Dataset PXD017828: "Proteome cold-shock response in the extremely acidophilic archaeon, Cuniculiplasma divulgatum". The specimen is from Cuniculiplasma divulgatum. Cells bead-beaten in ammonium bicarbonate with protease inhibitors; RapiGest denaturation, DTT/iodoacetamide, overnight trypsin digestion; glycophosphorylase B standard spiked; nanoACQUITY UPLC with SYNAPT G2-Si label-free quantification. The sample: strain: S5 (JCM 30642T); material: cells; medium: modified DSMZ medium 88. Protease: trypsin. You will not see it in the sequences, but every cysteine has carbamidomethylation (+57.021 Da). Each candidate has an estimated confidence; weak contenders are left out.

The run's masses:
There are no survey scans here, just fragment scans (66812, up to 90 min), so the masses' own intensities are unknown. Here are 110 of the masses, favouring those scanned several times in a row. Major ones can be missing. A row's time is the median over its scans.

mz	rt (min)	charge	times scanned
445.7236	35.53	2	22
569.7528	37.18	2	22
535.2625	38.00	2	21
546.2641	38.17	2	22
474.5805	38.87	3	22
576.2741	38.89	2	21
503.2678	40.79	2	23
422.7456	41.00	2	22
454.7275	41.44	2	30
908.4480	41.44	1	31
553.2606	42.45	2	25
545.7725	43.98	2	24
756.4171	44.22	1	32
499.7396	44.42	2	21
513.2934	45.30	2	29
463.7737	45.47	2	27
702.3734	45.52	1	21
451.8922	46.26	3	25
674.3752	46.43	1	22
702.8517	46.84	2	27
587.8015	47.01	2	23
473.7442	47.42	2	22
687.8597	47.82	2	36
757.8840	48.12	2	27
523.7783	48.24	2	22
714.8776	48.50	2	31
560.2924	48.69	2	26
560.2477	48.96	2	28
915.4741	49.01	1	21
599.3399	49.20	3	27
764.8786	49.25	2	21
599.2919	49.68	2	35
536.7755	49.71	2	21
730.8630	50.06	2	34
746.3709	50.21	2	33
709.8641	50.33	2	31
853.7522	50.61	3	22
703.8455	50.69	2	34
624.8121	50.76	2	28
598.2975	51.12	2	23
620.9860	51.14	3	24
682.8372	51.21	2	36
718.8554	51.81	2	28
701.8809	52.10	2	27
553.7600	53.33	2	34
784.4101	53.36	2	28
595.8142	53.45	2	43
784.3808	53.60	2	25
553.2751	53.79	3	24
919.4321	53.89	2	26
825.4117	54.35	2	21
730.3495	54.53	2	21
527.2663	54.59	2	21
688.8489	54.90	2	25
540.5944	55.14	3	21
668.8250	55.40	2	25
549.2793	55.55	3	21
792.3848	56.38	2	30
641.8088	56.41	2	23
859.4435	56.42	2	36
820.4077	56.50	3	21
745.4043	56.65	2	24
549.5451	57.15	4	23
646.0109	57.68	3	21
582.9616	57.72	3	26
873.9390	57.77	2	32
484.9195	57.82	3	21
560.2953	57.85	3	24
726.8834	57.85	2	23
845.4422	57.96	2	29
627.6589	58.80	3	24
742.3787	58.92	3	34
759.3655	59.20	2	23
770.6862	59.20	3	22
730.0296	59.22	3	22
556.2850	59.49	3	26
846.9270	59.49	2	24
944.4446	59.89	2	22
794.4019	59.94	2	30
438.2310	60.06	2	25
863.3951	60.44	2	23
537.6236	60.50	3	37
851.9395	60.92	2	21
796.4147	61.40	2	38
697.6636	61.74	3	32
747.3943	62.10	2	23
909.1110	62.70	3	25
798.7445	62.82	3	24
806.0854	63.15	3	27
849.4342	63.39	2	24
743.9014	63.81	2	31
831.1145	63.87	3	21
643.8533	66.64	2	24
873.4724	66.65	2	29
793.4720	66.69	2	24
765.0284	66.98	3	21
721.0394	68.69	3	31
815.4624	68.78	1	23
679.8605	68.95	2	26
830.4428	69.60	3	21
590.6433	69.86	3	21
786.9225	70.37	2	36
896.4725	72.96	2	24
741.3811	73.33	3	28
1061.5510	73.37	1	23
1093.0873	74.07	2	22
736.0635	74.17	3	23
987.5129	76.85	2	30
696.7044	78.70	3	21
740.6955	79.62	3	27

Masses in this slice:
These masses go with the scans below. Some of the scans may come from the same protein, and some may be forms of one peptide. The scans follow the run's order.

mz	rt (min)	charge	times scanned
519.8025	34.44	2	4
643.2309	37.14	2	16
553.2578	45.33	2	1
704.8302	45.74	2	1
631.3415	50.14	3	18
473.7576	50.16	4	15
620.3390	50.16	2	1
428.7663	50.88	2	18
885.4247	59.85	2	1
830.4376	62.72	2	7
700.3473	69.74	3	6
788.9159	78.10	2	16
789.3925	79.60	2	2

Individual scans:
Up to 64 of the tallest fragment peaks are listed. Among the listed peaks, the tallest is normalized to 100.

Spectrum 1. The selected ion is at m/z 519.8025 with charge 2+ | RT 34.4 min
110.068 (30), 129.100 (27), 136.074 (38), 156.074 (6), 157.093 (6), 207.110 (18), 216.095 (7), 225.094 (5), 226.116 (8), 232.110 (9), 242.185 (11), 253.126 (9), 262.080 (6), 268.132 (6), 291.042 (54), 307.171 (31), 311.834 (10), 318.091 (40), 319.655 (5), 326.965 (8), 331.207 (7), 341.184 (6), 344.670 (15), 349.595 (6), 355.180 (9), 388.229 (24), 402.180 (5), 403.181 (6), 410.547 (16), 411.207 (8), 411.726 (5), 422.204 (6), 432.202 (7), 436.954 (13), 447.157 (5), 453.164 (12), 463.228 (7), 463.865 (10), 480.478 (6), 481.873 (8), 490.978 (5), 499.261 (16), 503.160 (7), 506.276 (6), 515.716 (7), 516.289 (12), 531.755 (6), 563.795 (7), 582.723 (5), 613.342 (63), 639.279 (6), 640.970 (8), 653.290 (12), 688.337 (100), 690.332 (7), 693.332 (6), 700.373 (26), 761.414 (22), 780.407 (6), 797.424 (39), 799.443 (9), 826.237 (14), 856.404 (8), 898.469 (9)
Putative IDs:
1) IKPSPQGVGR | very high, 99%
Source protein: Small ribosomal subunit protein uS5 (rps5, A0A1N5VYP7)
Ions assigned: 613.342 y6, 797.424 y8, 307.171 y6^2, 700.373 y7, 388.229 y4, 499.261 y5-NH3, 516.289 y5, 242.185 b2, 331.207 y3, 780.407 y8-NH3

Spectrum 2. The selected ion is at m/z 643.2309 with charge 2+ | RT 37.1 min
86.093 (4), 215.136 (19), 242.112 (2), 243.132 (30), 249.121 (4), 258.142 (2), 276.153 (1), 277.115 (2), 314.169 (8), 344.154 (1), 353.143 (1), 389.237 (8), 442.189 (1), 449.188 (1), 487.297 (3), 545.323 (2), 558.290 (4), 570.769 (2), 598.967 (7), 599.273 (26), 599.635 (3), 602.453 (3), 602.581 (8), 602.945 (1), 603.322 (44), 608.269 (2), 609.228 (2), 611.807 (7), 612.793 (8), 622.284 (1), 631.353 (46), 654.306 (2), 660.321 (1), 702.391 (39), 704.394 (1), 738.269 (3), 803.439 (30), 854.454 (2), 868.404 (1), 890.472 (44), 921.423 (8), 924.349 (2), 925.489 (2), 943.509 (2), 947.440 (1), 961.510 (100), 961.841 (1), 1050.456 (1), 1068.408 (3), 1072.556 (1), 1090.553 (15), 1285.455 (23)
Putative IDs:
1) GCGSWECGCGR | moderate, 65%
Source protein: Small ribosomal subunit protein uS5 (rps5, A0A1N5VYP7), if the peptide is right
Ions assigned: 1285.455 precursor, 1068.408 y9, 738.269 y6, 924.349 y7, 609.228 y5, 449.188 y4

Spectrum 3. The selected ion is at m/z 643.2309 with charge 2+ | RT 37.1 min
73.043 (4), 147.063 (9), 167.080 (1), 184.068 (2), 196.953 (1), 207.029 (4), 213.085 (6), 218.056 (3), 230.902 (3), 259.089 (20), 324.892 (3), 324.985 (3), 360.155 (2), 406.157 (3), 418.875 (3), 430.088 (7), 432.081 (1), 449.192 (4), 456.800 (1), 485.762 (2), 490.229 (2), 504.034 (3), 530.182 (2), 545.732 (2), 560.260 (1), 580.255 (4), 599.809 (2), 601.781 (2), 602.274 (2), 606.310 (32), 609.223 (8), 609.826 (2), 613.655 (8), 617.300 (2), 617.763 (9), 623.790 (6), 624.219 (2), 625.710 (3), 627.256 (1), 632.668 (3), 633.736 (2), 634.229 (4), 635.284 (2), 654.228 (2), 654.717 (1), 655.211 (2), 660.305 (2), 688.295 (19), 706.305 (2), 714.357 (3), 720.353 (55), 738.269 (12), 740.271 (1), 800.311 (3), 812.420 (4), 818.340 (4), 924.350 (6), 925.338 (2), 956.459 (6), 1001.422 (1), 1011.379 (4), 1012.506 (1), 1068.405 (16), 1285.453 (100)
Putative IDs:
1) GCGSWECGCGR | high, 90%
Source protein: Small ribosomal subunit protein uS5 (rps5, A0A1N5VYP7)
Ions assigned: 1285.453 precursor, 1068.405 y9, 738.269 y6, 609.223 y5, 924.350 y7, 634.229 precursor-H2O^2, 1011.379 y8, 449.192 y4, 218.056 b2, 530.182 b5-H2O

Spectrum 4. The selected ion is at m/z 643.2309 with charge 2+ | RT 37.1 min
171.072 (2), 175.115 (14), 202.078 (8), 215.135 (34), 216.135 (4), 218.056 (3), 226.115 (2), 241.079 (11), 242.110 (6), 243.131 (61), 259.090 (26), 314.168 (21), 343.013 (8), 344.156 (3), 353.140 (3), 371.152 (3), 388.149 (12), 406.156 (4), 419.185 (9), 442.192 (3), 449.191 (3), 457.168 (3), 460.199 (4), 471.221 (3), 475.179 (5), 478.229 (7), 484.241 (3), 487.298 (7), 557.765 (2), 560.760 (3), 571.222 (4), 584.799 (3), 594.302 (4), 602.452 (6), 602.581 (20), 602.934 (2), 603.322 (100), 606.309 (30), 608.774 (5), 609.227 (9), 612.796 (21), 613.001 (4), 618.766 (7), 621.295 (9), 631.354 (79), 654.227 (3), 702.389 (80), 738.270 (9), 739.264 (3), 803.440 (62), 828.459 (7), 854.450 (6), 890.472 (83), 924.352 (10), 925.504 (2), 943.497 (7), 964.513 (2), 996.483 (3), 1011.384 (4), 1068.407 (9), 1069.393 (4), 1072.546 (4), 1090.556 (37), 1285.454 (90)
Same precursor as scan 3 and at about the same time. Shared peaks include that scan's y4, y5, y6, y7, y8 and y9.
Putative IDs:
1) GCGSWECGCGR | high, 85%
Source protein: Small ribosomal subunit protein uS5 (rps5, A0A1N5VYP7)
Ions assigned: 1285.454 precursor, 924.352 y7, 609.227 y5, 1068.407 y9, 738.270 y6, 1011.384 y8, 449.191 y4

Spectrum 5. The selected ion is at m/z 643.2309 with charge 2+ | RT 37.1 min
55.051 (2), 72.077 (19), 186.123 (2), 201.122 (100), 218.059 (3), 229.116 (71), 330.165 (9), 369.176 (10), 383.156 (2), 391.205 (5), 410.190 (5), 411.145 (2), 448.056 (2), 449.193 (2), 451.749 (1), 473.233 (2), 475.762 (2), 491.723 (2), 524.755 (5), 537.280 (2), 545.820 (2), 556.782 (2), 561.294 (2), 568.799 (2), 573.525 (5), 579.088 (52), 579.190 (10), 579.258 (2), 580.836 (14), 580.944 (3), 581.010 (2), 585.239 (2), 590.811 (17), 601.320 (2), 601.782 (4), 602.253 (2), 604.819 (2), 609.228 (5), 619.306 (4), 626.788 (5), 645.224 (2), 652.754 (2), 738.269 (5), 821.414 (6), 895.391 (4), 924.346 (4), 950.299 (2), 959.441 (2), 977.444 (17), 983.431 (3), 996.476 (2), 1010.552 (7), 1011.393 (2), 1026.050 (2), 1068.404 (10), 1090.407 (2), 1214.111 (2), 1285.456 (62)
The same precursor as scan 3 and at about the same time. Shared peaks include that scan's b2, y4, y5, y6, y7, y8 and y9.
Putative IDs:
1) GCGSWECGCGR | moderate, 80%
Source protein: Small ribosomal subunit protein uS5 (rps5, A0A1N5VYP7), if the peptide is right
Ions assigned: 1285.456 precursor, 1068.404 y9, 738.269 y6, 609.228 y5, 924.346 y7, 218.059 b2, 449.193 y4, 1011.393 y8

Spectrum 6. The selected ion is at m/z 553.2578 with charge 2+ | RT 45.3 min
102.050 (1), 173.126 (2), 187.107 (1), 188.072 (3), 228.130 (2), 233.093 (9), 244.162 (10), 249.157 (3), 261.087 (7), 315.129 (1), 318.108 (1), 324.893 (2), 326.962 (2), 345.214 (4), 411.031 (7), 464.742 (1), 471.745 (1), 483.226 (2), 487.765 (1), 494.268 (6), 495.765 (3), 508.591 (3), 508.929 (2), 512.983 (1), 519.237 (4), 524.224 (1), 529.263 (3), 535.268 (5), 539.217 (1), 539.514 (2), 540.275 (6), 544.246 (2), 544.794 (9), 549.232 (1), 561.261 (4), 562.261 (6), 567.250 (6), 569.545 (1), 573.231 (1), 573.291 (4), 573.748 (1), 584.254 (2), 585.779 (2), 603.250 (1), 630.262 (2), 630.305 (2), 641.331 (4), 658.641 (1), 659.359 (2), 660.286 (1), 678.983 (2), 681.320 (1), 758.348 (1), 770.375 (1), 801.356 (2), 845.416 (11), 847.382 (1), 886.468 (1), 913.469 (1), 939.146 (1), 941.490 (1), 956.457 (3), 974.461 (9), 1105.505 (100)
Putative IDs:
1) MEGEQWTPK | high, 90%
Source protein: Small ribosomal subunit protein uS5 (rps5, A0A1N5VYP7)
Ions assigned: 1105.505 precursor, 845.416 y7, 244.162 y2, 233.093 a2, 974.461 y8, 261.087 b2, 641.331 y5-H2O, 345.214 y3, 956.457 y8-H2O, 544.246 precursor-H2O^2, 659.359 y5, 315.129 internal GEQ, 770.375 y6-H2O, 318.108 b3

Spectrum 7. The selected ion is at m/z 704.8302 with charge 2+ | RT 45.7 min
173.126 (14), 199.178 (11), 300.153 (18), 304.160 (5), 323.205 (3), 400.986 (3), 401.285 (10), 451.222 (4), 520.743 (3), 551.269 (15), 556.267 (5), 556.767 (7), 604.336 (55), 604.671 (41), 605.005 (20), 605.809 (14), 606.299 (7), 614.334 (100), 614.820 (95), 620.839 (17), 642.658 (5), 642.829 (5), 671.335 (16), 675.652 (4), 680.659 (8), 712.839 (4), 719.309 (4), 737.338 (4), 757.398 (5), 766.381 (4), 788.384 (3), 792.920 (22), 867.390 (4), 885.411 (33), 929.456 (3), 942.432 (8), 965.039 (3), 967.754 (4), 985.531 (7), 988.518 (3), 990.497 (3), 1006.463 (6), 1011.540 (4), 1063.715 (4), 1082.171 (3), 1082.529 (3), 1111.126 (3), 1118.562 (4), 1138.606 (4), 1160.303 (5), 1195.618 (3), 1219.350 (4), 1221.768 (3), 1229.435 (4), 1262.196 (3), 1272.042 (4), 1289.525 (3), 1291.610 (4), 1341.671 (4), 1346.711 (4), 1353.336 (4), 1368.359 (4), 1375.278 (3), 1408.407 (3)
Putative IDs: no confident match

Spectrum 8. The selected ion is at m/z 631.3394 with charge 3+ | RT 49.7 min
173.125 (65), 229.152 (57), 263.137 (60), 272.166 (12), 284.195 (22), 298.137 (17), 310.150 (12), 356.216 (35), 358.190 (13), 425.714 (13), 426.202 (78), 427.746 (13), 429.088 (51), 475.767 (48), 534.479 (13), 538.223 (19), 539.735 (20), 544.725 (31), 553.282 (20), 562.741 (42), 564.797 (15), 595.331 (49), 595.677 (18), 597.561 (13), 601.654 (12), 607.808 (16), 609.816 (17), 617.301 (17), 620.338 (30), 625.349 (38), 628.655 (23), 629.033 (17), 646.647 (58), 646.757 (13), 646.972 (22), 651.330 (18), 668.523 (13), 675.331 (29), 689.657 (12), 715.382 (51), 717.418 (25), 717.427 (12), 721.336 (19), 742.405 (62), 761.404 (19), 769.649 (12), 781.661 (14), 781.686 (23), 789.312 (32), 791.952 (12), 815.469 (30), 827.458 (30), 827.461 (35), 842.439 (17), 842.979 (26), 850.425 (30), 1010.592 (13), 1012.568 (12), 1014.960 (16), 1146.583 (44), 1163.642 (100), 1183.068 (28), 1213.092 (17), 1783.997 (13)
Putative IDs:
1) AHTVPFQVTGHVGSVTVR | high, 90%
Source protein: Small ribosomal subunit protein uS5 (rps5, A0A1N5VYP7)
Ions assigned: 742.405 y14^2, 625.349 precursor-H2O^3, 620.338 y12^2, 427.746 y8^2, 791.952 y15^2, 310.150 b3, 1012.568 y10, 272.166 y5-H2O^2, 717.427 y7

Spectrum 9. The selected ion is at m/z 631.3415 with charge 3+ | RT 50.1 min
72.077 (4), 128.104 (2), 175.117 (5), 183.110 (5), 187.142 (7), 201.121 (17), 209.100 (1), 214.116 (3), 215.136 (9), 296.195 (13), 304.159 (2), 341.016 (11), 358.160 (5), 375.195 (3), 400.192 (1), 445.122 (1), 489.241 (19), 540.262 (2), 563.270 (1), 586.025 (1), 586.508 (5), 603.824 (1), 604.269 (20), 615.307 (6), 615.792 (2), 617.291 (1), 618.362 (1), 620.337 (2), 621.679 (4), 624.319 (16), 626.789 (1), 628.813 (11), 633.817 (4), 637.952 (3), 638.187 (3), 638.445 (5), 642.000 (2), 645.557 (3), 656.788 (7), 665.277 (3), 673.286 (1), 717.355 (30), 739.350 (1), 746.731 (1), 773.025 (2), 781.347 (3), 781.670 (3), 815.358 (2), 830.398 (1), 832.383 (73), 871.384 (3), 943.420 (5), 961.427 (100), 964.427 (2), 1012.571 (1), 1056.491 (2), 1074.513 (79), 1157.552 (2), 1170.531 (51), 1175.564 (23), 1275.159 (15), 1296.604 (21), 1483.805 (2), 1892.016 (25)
Putative IDs:
1) AHTVPFQVTGHVGSVTVR | high, 90%
Source protein: Small ribosomal subunit protein uS5 (rps5, A0A1N5VYP7)
Ions assigned: 1892.016 precursor, 175.117 y1, 1483.805 y14, 620.337 y12^2, 618.362 y6, 1012.571 y10, 209.100 b2

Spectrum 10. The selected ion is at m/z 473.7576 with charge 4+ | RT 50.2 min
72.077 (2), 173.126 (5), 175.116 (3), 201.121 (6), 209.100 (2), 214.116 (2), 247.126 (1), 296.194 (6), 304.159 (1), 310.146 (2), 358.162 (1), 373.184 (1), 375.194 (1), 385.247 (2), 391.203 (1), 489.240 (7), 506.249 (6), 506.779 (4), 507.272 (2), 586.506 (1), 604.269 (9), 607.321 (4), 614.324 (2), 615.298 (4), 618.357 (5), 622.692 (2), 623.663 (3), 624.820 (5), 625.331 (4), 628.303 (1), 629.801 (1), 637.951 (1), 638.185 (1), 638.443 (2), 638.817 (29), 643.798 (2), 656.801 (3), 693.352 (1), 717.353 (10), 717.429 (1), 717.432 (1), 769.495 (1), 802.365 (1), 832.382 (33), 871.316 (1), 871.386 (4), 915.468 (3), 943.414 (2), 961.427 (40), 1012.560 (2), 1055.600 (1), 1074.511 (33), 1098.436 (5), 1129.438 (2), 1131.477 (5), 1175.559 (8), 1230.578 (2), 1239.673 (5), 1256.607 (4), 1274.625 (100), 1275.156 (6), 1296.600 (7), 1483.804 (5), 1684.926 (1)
Same neutral mass as scan 9, in a different charge state and at about the same time. Shared peaks include scan 9's b2, y1, y6, y10 and y14.
Putative IDs:
1) AHTVPFQVTGHVGSVTVR | high, 90%
Source protein: Small ribosomal subunit protein uS5 (rps5, A0A1N5VYP7)
Ions assigned: 1483.804 y14, 1239.673 y12, 618.357 y6, 506.779 y10^2, 175.116 y1, 209.100 b2, 1012.560 y10, 310.146 b3, 717.429 y7, 391.203 b7^2

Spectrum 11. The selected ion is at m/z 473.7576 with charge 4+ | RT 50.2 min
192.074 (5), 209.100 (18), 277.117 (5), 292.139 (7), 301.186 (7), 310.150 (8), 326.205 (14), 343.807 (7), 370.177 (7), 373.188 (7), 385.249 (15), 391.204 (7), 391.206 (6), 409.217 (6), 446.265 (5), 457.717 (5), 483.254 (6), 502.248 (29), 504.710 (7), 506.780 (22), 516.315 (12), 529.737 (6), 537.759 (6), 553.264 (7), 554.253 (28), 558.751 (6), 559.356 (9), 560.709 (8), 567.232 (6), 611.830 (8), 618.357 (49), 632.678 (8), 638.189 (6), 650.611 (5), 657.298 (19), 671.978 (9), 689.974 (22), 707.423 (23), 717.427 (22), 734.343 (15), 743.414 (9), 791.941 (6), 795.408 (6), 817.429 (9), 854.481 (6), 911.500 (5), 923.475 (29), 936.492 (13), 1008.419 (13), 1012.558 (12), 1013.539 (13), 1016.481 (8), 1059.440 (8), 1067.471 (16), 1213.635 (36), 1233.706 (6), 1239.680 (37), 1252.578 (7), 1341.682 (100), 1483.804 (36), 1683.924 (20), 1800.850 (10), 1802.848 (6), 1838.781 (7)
Same precursor as scan 10 and at about the same time. Shared peaks include that scan's b3, b7^2, y6, y7, y10, y10^2, y12 and y14.
Putative IDs:
1) AHTVPFQVTGHVGSVTVR | very high, 99%
Source protein: Small ribosomal subunit protein uS5 (rps5, A0A1N5VYP7)
Ions assigned: 618.357 y6, 1239.680 y12, 1483.804 y14, 717.427 y7, 506.780 y10^2, 1683.924 y16, 209.100 b2, 1012.558 y10, 310.150 b3, 611.830 y12-NH3^2, 292.139 b3-H2O, 373.188 internal PFQ, 391.204 b7^2, 409.217 b4, 854.481 y8, 791.941 y15^2, 391.206 b4-H2O, 911.500 y9

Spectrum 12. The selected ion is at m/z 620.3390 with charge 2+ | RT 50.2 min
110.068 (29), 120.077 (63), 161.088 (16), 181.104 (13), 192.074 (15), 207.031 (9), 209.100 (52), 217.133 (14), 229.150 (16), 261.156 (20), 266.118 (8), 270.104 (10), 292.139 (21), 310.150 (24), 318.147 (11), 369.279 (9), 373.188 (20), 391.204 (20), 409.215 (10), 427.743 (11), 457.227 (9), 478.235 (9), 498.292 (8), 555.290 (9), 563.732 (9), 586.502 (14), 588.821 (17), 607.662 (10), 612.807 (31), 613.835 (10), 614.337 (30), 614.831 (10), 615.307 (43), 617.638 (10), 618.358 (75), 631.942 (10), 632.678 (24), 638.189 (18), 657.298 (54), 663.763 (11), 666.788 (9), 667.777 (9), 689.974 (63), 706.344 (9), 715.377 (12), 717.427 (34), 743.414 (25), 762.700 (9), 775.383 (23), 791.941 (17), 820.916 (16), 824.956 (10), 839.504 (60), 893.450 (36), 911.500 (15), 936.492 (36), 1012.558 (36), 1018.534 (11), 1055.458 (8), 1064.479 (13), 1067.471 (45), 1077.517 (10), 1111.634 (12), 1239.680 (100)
Relative to scan 8, this peptide measures about 652.33 Da lighter. Shared peaks include scan 8's y7, y8^2 and y10.
Putative IDs:
1) QVTGHVGSVTVR | high, 85%
Source protein: Small ribosomal subunit protein uS5 (rps5, A0A1N5VYP7)
Ions assigned: 1239.680 precursor, 618.358 y6, 1012.558 y10, 717.427 y7, 911.500 y9, 1111.634 y11, 427.743 y8^2

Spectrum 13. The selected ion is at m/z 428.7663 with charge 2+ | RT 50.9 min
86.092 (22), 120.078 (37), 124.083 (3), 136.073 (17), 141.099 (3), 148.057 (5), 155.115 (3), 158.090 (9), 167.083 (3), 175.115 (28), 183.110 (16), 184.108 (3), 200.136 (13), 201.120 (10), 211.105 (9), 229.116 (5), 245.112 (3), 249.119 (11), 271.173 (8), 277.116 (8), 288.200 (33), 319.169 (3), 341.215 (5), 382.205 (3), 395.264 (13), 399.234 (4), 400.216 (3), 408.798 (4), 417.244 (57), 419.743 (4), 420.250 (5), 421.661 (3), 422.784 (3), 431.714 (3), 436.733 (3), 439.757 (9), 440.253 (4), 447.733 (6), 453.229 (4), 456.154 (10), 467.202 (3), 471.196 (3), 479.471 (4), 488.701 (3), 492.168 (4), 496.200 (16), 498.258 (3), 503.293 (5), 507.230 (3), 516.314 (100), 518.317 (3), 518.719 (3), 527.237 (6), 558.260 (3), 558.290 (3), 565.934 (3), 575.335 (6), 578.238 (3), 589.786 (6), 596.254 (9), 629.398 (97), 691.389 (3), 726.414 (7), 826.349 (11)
Putative IDs:
1) LNIVEIR | moderate, 80%
Source protein: Small ribosomal subunit protein uS5 (rps5, A0A1N5VYP7), if the peptide is right
Ions assigned: 516.314 y4, 629.398 y5, 417.244 y3, 288.200 y2, 200.136 a2, 158.090 y1-NH3, 211.105 b2-NH3, 271.173 y2-NH3, 726.414 y6-NH3, 229.116 internal VE, 341.215 b3, 420.250 precursor-NH3^2, 399.234 y3-H2O, 400.216 y3-NH3

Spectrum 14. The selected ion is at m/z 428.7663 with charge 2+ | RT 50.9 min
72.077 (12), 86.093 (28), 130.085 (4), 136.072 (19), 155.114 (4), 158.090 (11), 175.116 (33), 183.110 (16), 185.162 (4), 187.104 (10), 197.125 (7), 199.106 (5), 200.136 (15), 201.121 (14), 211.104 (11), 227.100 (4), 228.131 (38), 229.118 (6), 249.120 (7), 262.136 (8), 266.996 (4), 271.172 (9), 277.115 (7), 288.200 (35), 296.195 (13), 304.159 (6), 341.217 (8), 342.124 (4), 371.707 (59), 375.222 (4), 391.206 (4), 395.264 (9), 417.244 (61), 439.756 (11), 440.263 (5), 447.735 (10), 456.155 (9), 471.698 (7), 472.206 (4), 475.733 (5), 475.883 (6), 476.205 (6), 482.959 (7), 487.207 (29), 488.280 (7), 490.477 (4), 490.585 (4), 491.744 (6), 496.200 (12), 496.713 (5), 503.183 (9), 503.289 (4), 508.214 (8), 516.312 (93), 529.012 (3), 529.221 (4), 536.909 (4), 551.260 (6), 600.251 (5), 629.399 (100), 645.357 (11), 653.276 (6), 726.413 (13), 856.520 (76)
Putative IDs:
1) LNIVEIR | moderate, 80%
Source protein: Small ribosomal subunit protein uS5 (rps5, A0A1N5VYP7), if the peptide is right
Ions assigned: 629.399 y5, 516.312 y4, 856.520 precursor, 417.244 y3, 228.131 b2, 288.200 y2, 175.116 y1, 200.136 a2, 201.121 internal VE-CO, 726.413 y6-NH3, 158.090 y1-NH3, 211.104 b2-NH3, 271.172 y2-NH3, 341.217 b3, 229.118 internal VE

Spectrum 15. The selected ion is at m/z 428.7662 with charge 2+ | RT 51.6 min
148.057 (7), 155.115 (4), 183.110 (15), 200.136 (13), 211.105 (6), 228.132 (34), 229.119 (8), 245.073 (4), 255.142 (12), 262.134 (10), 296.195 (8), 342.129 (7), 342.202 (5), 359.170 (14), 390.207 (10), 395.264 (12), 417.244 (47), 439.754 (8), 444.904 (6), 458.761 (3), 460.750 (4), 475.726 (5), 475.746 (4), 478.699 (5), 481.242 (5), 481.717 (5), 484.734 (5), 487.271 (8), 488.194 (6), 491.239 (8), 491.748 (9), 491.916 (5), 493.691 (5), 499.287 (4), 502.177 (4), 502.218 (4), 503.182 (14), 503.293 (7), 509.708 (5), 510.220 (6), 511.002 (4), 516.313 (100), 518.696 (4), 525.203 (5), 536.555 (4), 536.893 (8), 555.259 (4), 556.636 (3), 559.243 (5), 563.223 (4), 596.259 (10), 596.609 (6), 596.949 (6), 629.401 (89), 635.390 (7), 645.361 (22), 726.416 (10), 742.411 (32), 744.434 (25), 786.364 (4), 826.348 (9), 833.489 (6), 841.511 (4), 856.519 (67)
Putative IDs: unidentified

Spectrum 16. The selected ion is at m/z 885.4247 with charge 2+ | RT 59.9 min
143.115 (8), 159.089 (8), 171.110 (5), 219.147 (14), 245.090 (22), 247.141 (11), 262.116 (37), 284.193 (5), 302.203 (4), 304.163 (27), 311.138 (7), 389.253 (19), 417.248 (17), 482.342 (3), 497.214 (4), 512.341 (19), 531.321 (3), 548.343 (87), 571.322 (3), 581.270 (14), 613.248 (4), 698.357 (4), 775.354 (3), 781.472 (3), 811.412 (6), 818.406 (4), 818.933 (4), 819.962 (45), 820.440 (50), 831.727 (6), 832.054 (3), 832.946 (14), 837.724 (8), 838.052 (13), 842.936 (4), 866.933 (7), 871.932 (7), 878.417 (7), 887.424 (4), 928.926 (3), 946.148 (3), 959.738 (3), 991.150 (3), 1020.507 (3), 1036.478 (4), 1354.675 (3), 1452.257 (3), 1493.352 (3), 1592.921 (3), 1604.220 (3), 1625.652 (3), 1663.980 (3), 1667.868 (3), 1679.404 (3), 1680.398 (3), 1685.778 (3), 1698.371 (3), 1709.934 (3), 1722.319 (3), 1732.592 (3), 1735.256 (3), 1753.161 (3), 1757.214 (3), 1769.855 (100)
Putative IDs:
1) NATENNFNTSFLIER | low, 60%
Source protein: Mevalonate pyrophosphate decarboxylase (CSP5_0962, A0A1N5UHB6), if the peptide is right
Ions assigned: 1769.855 precursor, 304.163 y2, 417.248 y3, 1354.675 y11

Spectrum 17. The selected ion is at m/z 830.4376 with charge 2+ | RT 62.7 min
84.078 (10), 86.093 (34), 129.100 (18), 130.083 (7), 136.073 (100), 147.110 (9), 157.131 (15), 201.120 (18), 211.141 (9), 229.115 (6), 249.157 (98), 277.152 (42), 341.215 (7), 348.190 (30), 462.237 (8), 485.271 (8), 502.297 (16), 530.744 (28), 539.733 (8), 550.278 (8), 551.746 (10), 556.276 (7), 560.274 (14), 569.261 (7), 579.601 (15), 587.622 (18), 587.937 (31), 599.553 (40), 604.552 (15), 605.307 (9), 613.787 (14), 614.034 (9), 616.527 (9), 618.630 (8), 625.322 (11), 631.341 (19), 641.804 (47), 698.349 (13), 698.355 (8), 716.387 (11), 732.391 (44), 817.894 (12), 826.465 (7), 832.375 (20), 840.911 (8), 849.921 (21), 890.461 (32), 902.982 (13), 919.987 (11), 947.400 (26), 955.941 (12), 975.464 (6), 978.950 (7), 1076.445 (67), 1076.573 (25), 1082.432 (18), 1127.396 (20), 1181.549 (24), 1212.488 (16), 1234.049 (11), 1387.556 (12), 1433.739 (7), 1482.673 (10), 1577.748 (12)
Putative IDs: unidentified

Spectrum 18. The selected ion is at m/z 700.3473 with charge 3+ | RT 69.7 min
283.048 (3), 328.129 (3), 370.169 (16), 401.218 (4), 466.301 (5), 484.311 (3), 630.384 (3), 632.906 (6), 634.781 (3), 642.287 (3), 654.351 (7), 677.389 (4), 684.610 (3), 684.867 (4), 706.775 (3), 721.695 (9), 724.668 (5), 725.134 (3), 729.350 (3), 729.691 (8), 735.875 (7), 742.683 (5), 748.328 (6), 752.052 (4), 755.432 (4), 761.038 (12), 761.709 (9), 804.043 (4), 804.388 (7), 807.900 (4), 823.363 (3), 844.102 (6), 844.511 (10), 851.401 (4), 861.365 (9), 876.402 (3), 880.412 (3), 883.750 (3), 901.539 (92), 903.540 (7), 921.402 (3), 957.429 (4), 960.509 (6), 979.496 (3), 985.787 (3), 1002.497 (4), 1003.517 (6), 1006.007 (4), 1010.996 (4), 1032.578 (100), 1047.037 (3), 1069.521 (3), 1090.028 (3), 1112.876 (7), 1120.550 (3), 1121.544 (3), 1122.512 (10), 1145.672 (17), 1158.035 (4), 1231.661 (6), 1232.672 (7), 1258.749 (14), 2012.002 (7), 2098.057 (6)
Putative IDs:
1) MNYSITAVVGNEDGFVGLGR | low, 60%
Source protein: Small ribosomal subunit protein uS5 (rps5, A0A1N5VYP7), if the peptide is right
Ions assigned: 979.496 b9, 1121.544 y11 13C, 880.412 b8, 1120.550 y11

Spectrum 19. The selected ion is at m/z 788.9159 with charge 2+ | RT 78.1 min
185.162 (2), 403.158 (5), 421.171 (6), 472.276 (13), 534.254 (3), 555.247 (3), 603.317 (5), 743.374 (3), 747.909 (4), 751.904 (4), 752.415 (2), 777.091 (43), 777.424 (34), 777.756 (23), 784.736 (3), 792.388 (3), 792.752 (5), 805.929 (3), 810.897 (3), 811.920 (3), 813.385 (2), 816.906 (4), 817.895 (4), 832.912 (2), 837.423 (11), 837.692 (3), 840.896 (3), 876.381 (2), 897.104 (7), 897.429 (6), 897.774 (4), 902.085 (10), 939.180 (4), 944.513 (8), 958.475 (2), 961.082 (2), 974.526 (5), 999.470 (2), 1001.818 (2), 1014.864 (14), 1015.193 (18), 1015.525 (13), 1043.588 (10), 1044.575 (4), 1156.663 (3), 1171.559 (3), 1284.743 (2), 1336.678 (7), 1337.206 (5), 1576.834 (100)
Putative IDs:
1) EYQIVDILMPDLK | high, 90%
Source protein: Small ribosomal subunit protein uS5 (rps5, A0A1N5VYP7)
Ions assigned: 1576.834 precursor, 472.276 y4, 1043.588 y9, 944.513 y8, 421.171 b3, 603.317 y5, 403.158 b3-H2O, 974.526 b8, 1156.663 y10, 534.254 b4

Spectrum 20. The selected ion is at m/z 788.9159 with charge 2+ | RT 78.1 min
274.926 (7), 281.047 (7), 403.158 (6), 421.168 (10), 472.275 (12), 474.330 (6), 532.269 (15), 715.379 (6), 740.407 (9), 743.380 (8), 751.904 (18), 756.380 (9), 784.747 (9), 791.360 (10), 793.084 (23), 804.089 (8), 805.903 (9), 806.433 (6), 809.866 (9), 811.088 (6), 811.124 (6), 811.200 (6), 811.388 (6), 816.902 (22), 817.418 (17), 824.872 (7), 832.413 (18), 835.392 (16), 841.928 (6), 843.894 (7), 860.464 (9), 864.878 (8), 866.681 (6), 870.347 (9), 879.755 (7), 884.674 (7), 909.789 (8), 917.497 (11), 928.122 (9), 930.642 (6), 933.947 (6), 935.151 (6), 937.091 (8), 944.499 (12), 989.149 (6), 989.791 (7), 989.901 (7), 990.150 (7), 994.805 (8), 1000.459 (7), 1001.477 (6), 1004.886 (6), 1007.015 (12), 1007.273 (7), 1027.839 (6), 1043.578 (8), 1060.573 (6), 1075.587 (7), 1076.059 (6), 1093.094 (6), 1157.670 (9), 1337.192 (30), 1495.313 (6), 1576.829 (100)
The same precursor as scan 19 and at about the same time. Shared peaks include that scan's b3, y4, y8 and y9.
Putative IDs:
1) EYQIVDILMPDLK | high, 90%
Source protein: Small ribosomal subunit protein uS5 (rps5, A0A1N5VYP7)
Ions assigned: 1576.829 precursor, 472.275 y4, 944.499 y8, 421.168 b3, 1043.578 y9, 715.379 y12-H2O^2, 403.158 b3-H2O

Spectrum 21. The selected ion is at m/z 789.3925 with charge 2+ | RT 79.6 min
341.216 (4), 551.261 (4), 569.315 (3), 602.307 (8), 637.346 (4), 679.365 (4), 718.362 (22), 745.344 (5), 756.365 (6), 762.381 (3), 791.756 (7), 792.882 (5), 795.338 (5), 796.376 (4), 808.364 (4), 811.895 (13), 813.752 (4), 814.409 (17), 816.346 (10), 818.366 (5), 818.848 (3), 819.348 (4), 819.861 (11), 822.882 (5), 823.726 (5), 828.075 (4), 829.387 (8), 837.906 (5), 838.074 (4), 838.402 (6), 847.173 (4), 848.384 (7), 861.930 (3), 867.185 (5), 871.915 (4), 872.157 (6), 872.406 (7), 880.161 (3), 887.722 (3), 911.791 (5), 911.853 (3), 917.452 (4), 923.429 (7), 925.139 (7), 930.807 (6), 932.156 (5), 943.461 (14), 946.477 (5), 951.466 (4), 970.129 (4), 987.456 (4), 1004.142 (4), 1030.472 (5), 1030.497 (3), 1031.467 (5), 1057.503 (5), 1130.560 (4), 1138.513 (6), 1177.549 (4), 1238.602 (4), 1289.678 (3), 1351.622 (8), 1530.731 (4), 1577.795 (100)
Putative IDs:
1) ILNVETILEDMCK | high, 90%
Source protein: SAM-dependent methyltransferase (CSP5_0484, A0A1N5T796)
Ions assigned: 1577.795 precursor, 1351.622 y11, 1138.513 y9, 795.338 y6, 341.216 b3

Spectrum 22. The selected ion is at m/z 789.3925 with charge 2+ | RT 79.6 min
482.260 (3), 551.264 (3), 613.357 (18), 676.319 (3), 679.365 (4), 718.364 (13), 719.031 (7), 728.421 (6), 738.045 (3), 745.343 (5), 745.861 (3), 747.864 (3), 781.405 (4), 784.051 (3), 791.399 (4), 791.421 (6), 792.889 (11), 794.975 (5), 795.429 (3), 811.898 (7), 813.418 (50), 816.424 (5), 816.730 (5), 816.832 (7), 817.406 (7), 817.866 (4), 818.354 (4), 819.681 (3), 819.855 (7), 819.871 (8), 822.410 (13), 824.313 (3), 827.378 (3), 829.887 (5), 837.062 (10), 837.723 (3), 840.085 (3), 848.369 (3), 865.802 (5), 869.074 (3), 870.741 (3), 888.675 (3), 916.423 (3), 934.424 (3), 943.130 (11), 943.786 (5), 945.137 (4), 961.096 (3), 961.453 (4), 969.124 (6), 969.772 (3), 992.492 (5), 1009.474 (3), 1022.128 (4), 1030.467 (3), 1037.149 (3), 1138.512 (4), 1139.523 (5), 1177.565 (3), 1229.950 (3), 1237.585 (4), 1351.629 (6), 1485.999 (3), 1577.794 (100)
Putative IDs:
1) ILNVETILEDMCK | high, 90%
Source protein: SAM-dependent methyltransferase (CSP5_0484, A0A1N5T796)
Ions assigned: 1577.794 precursor, 1351.629 y11, 1139.523 y9 13C, 1237.585 y10, 1138.512 y9, 1009.474 y8, 676.319 y11^2

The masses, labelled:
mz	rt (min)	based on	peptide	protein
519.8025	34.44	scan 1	IKPSPQGVGR	rps5
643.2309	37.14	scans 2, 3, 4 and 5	GCGSWECGCGR	rps5
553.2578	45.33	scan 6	MEGEQWTPK	rps5
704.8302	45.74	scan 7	unassigned	-
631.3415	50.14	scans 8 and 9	AHTVPFQVTGHVGSVTVR	rps5
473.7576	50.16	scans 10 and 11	AHTVPFQVTGHVGSVTVR	rps5
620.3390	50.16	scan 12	QVTGHVGSVTVR	rps5
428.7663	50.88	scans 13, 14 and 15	LNIVEIR (uncertain)	rps5, if the peptide is right
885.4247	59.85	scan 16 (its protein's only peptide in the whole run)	NATENNFNTSFLIER (uncertain)	Mevalonate pyrophosphate decarboxylase (A0A1N5UHB6), if the peptide is right (rests on one peptide)
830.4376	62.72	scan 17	unassigned	-
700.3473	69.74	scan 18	MNYSITAVVGNEDGFVGLGR (uncertain)	rps5, if the peptide is right
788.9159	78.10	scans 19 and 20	EYQIVDILMPDLK	rps5
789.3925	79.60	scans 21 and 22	ILNVETILEDMCK	SAM-dependent methyltransferase (A0A1N5T796)

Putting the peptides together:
- Scans 1, 3, 4, 6, 8, 9, 10, 11, 12, 19 and 20: 6 peptides of Small ribosomal subunit protein uS5 (rps5, A0A1N5VYP7). These scans cover residues 1-9, 36-48 and 113-151 of its 220 residues. Scans 2, 5, 13, 14 and 18 may belong here too.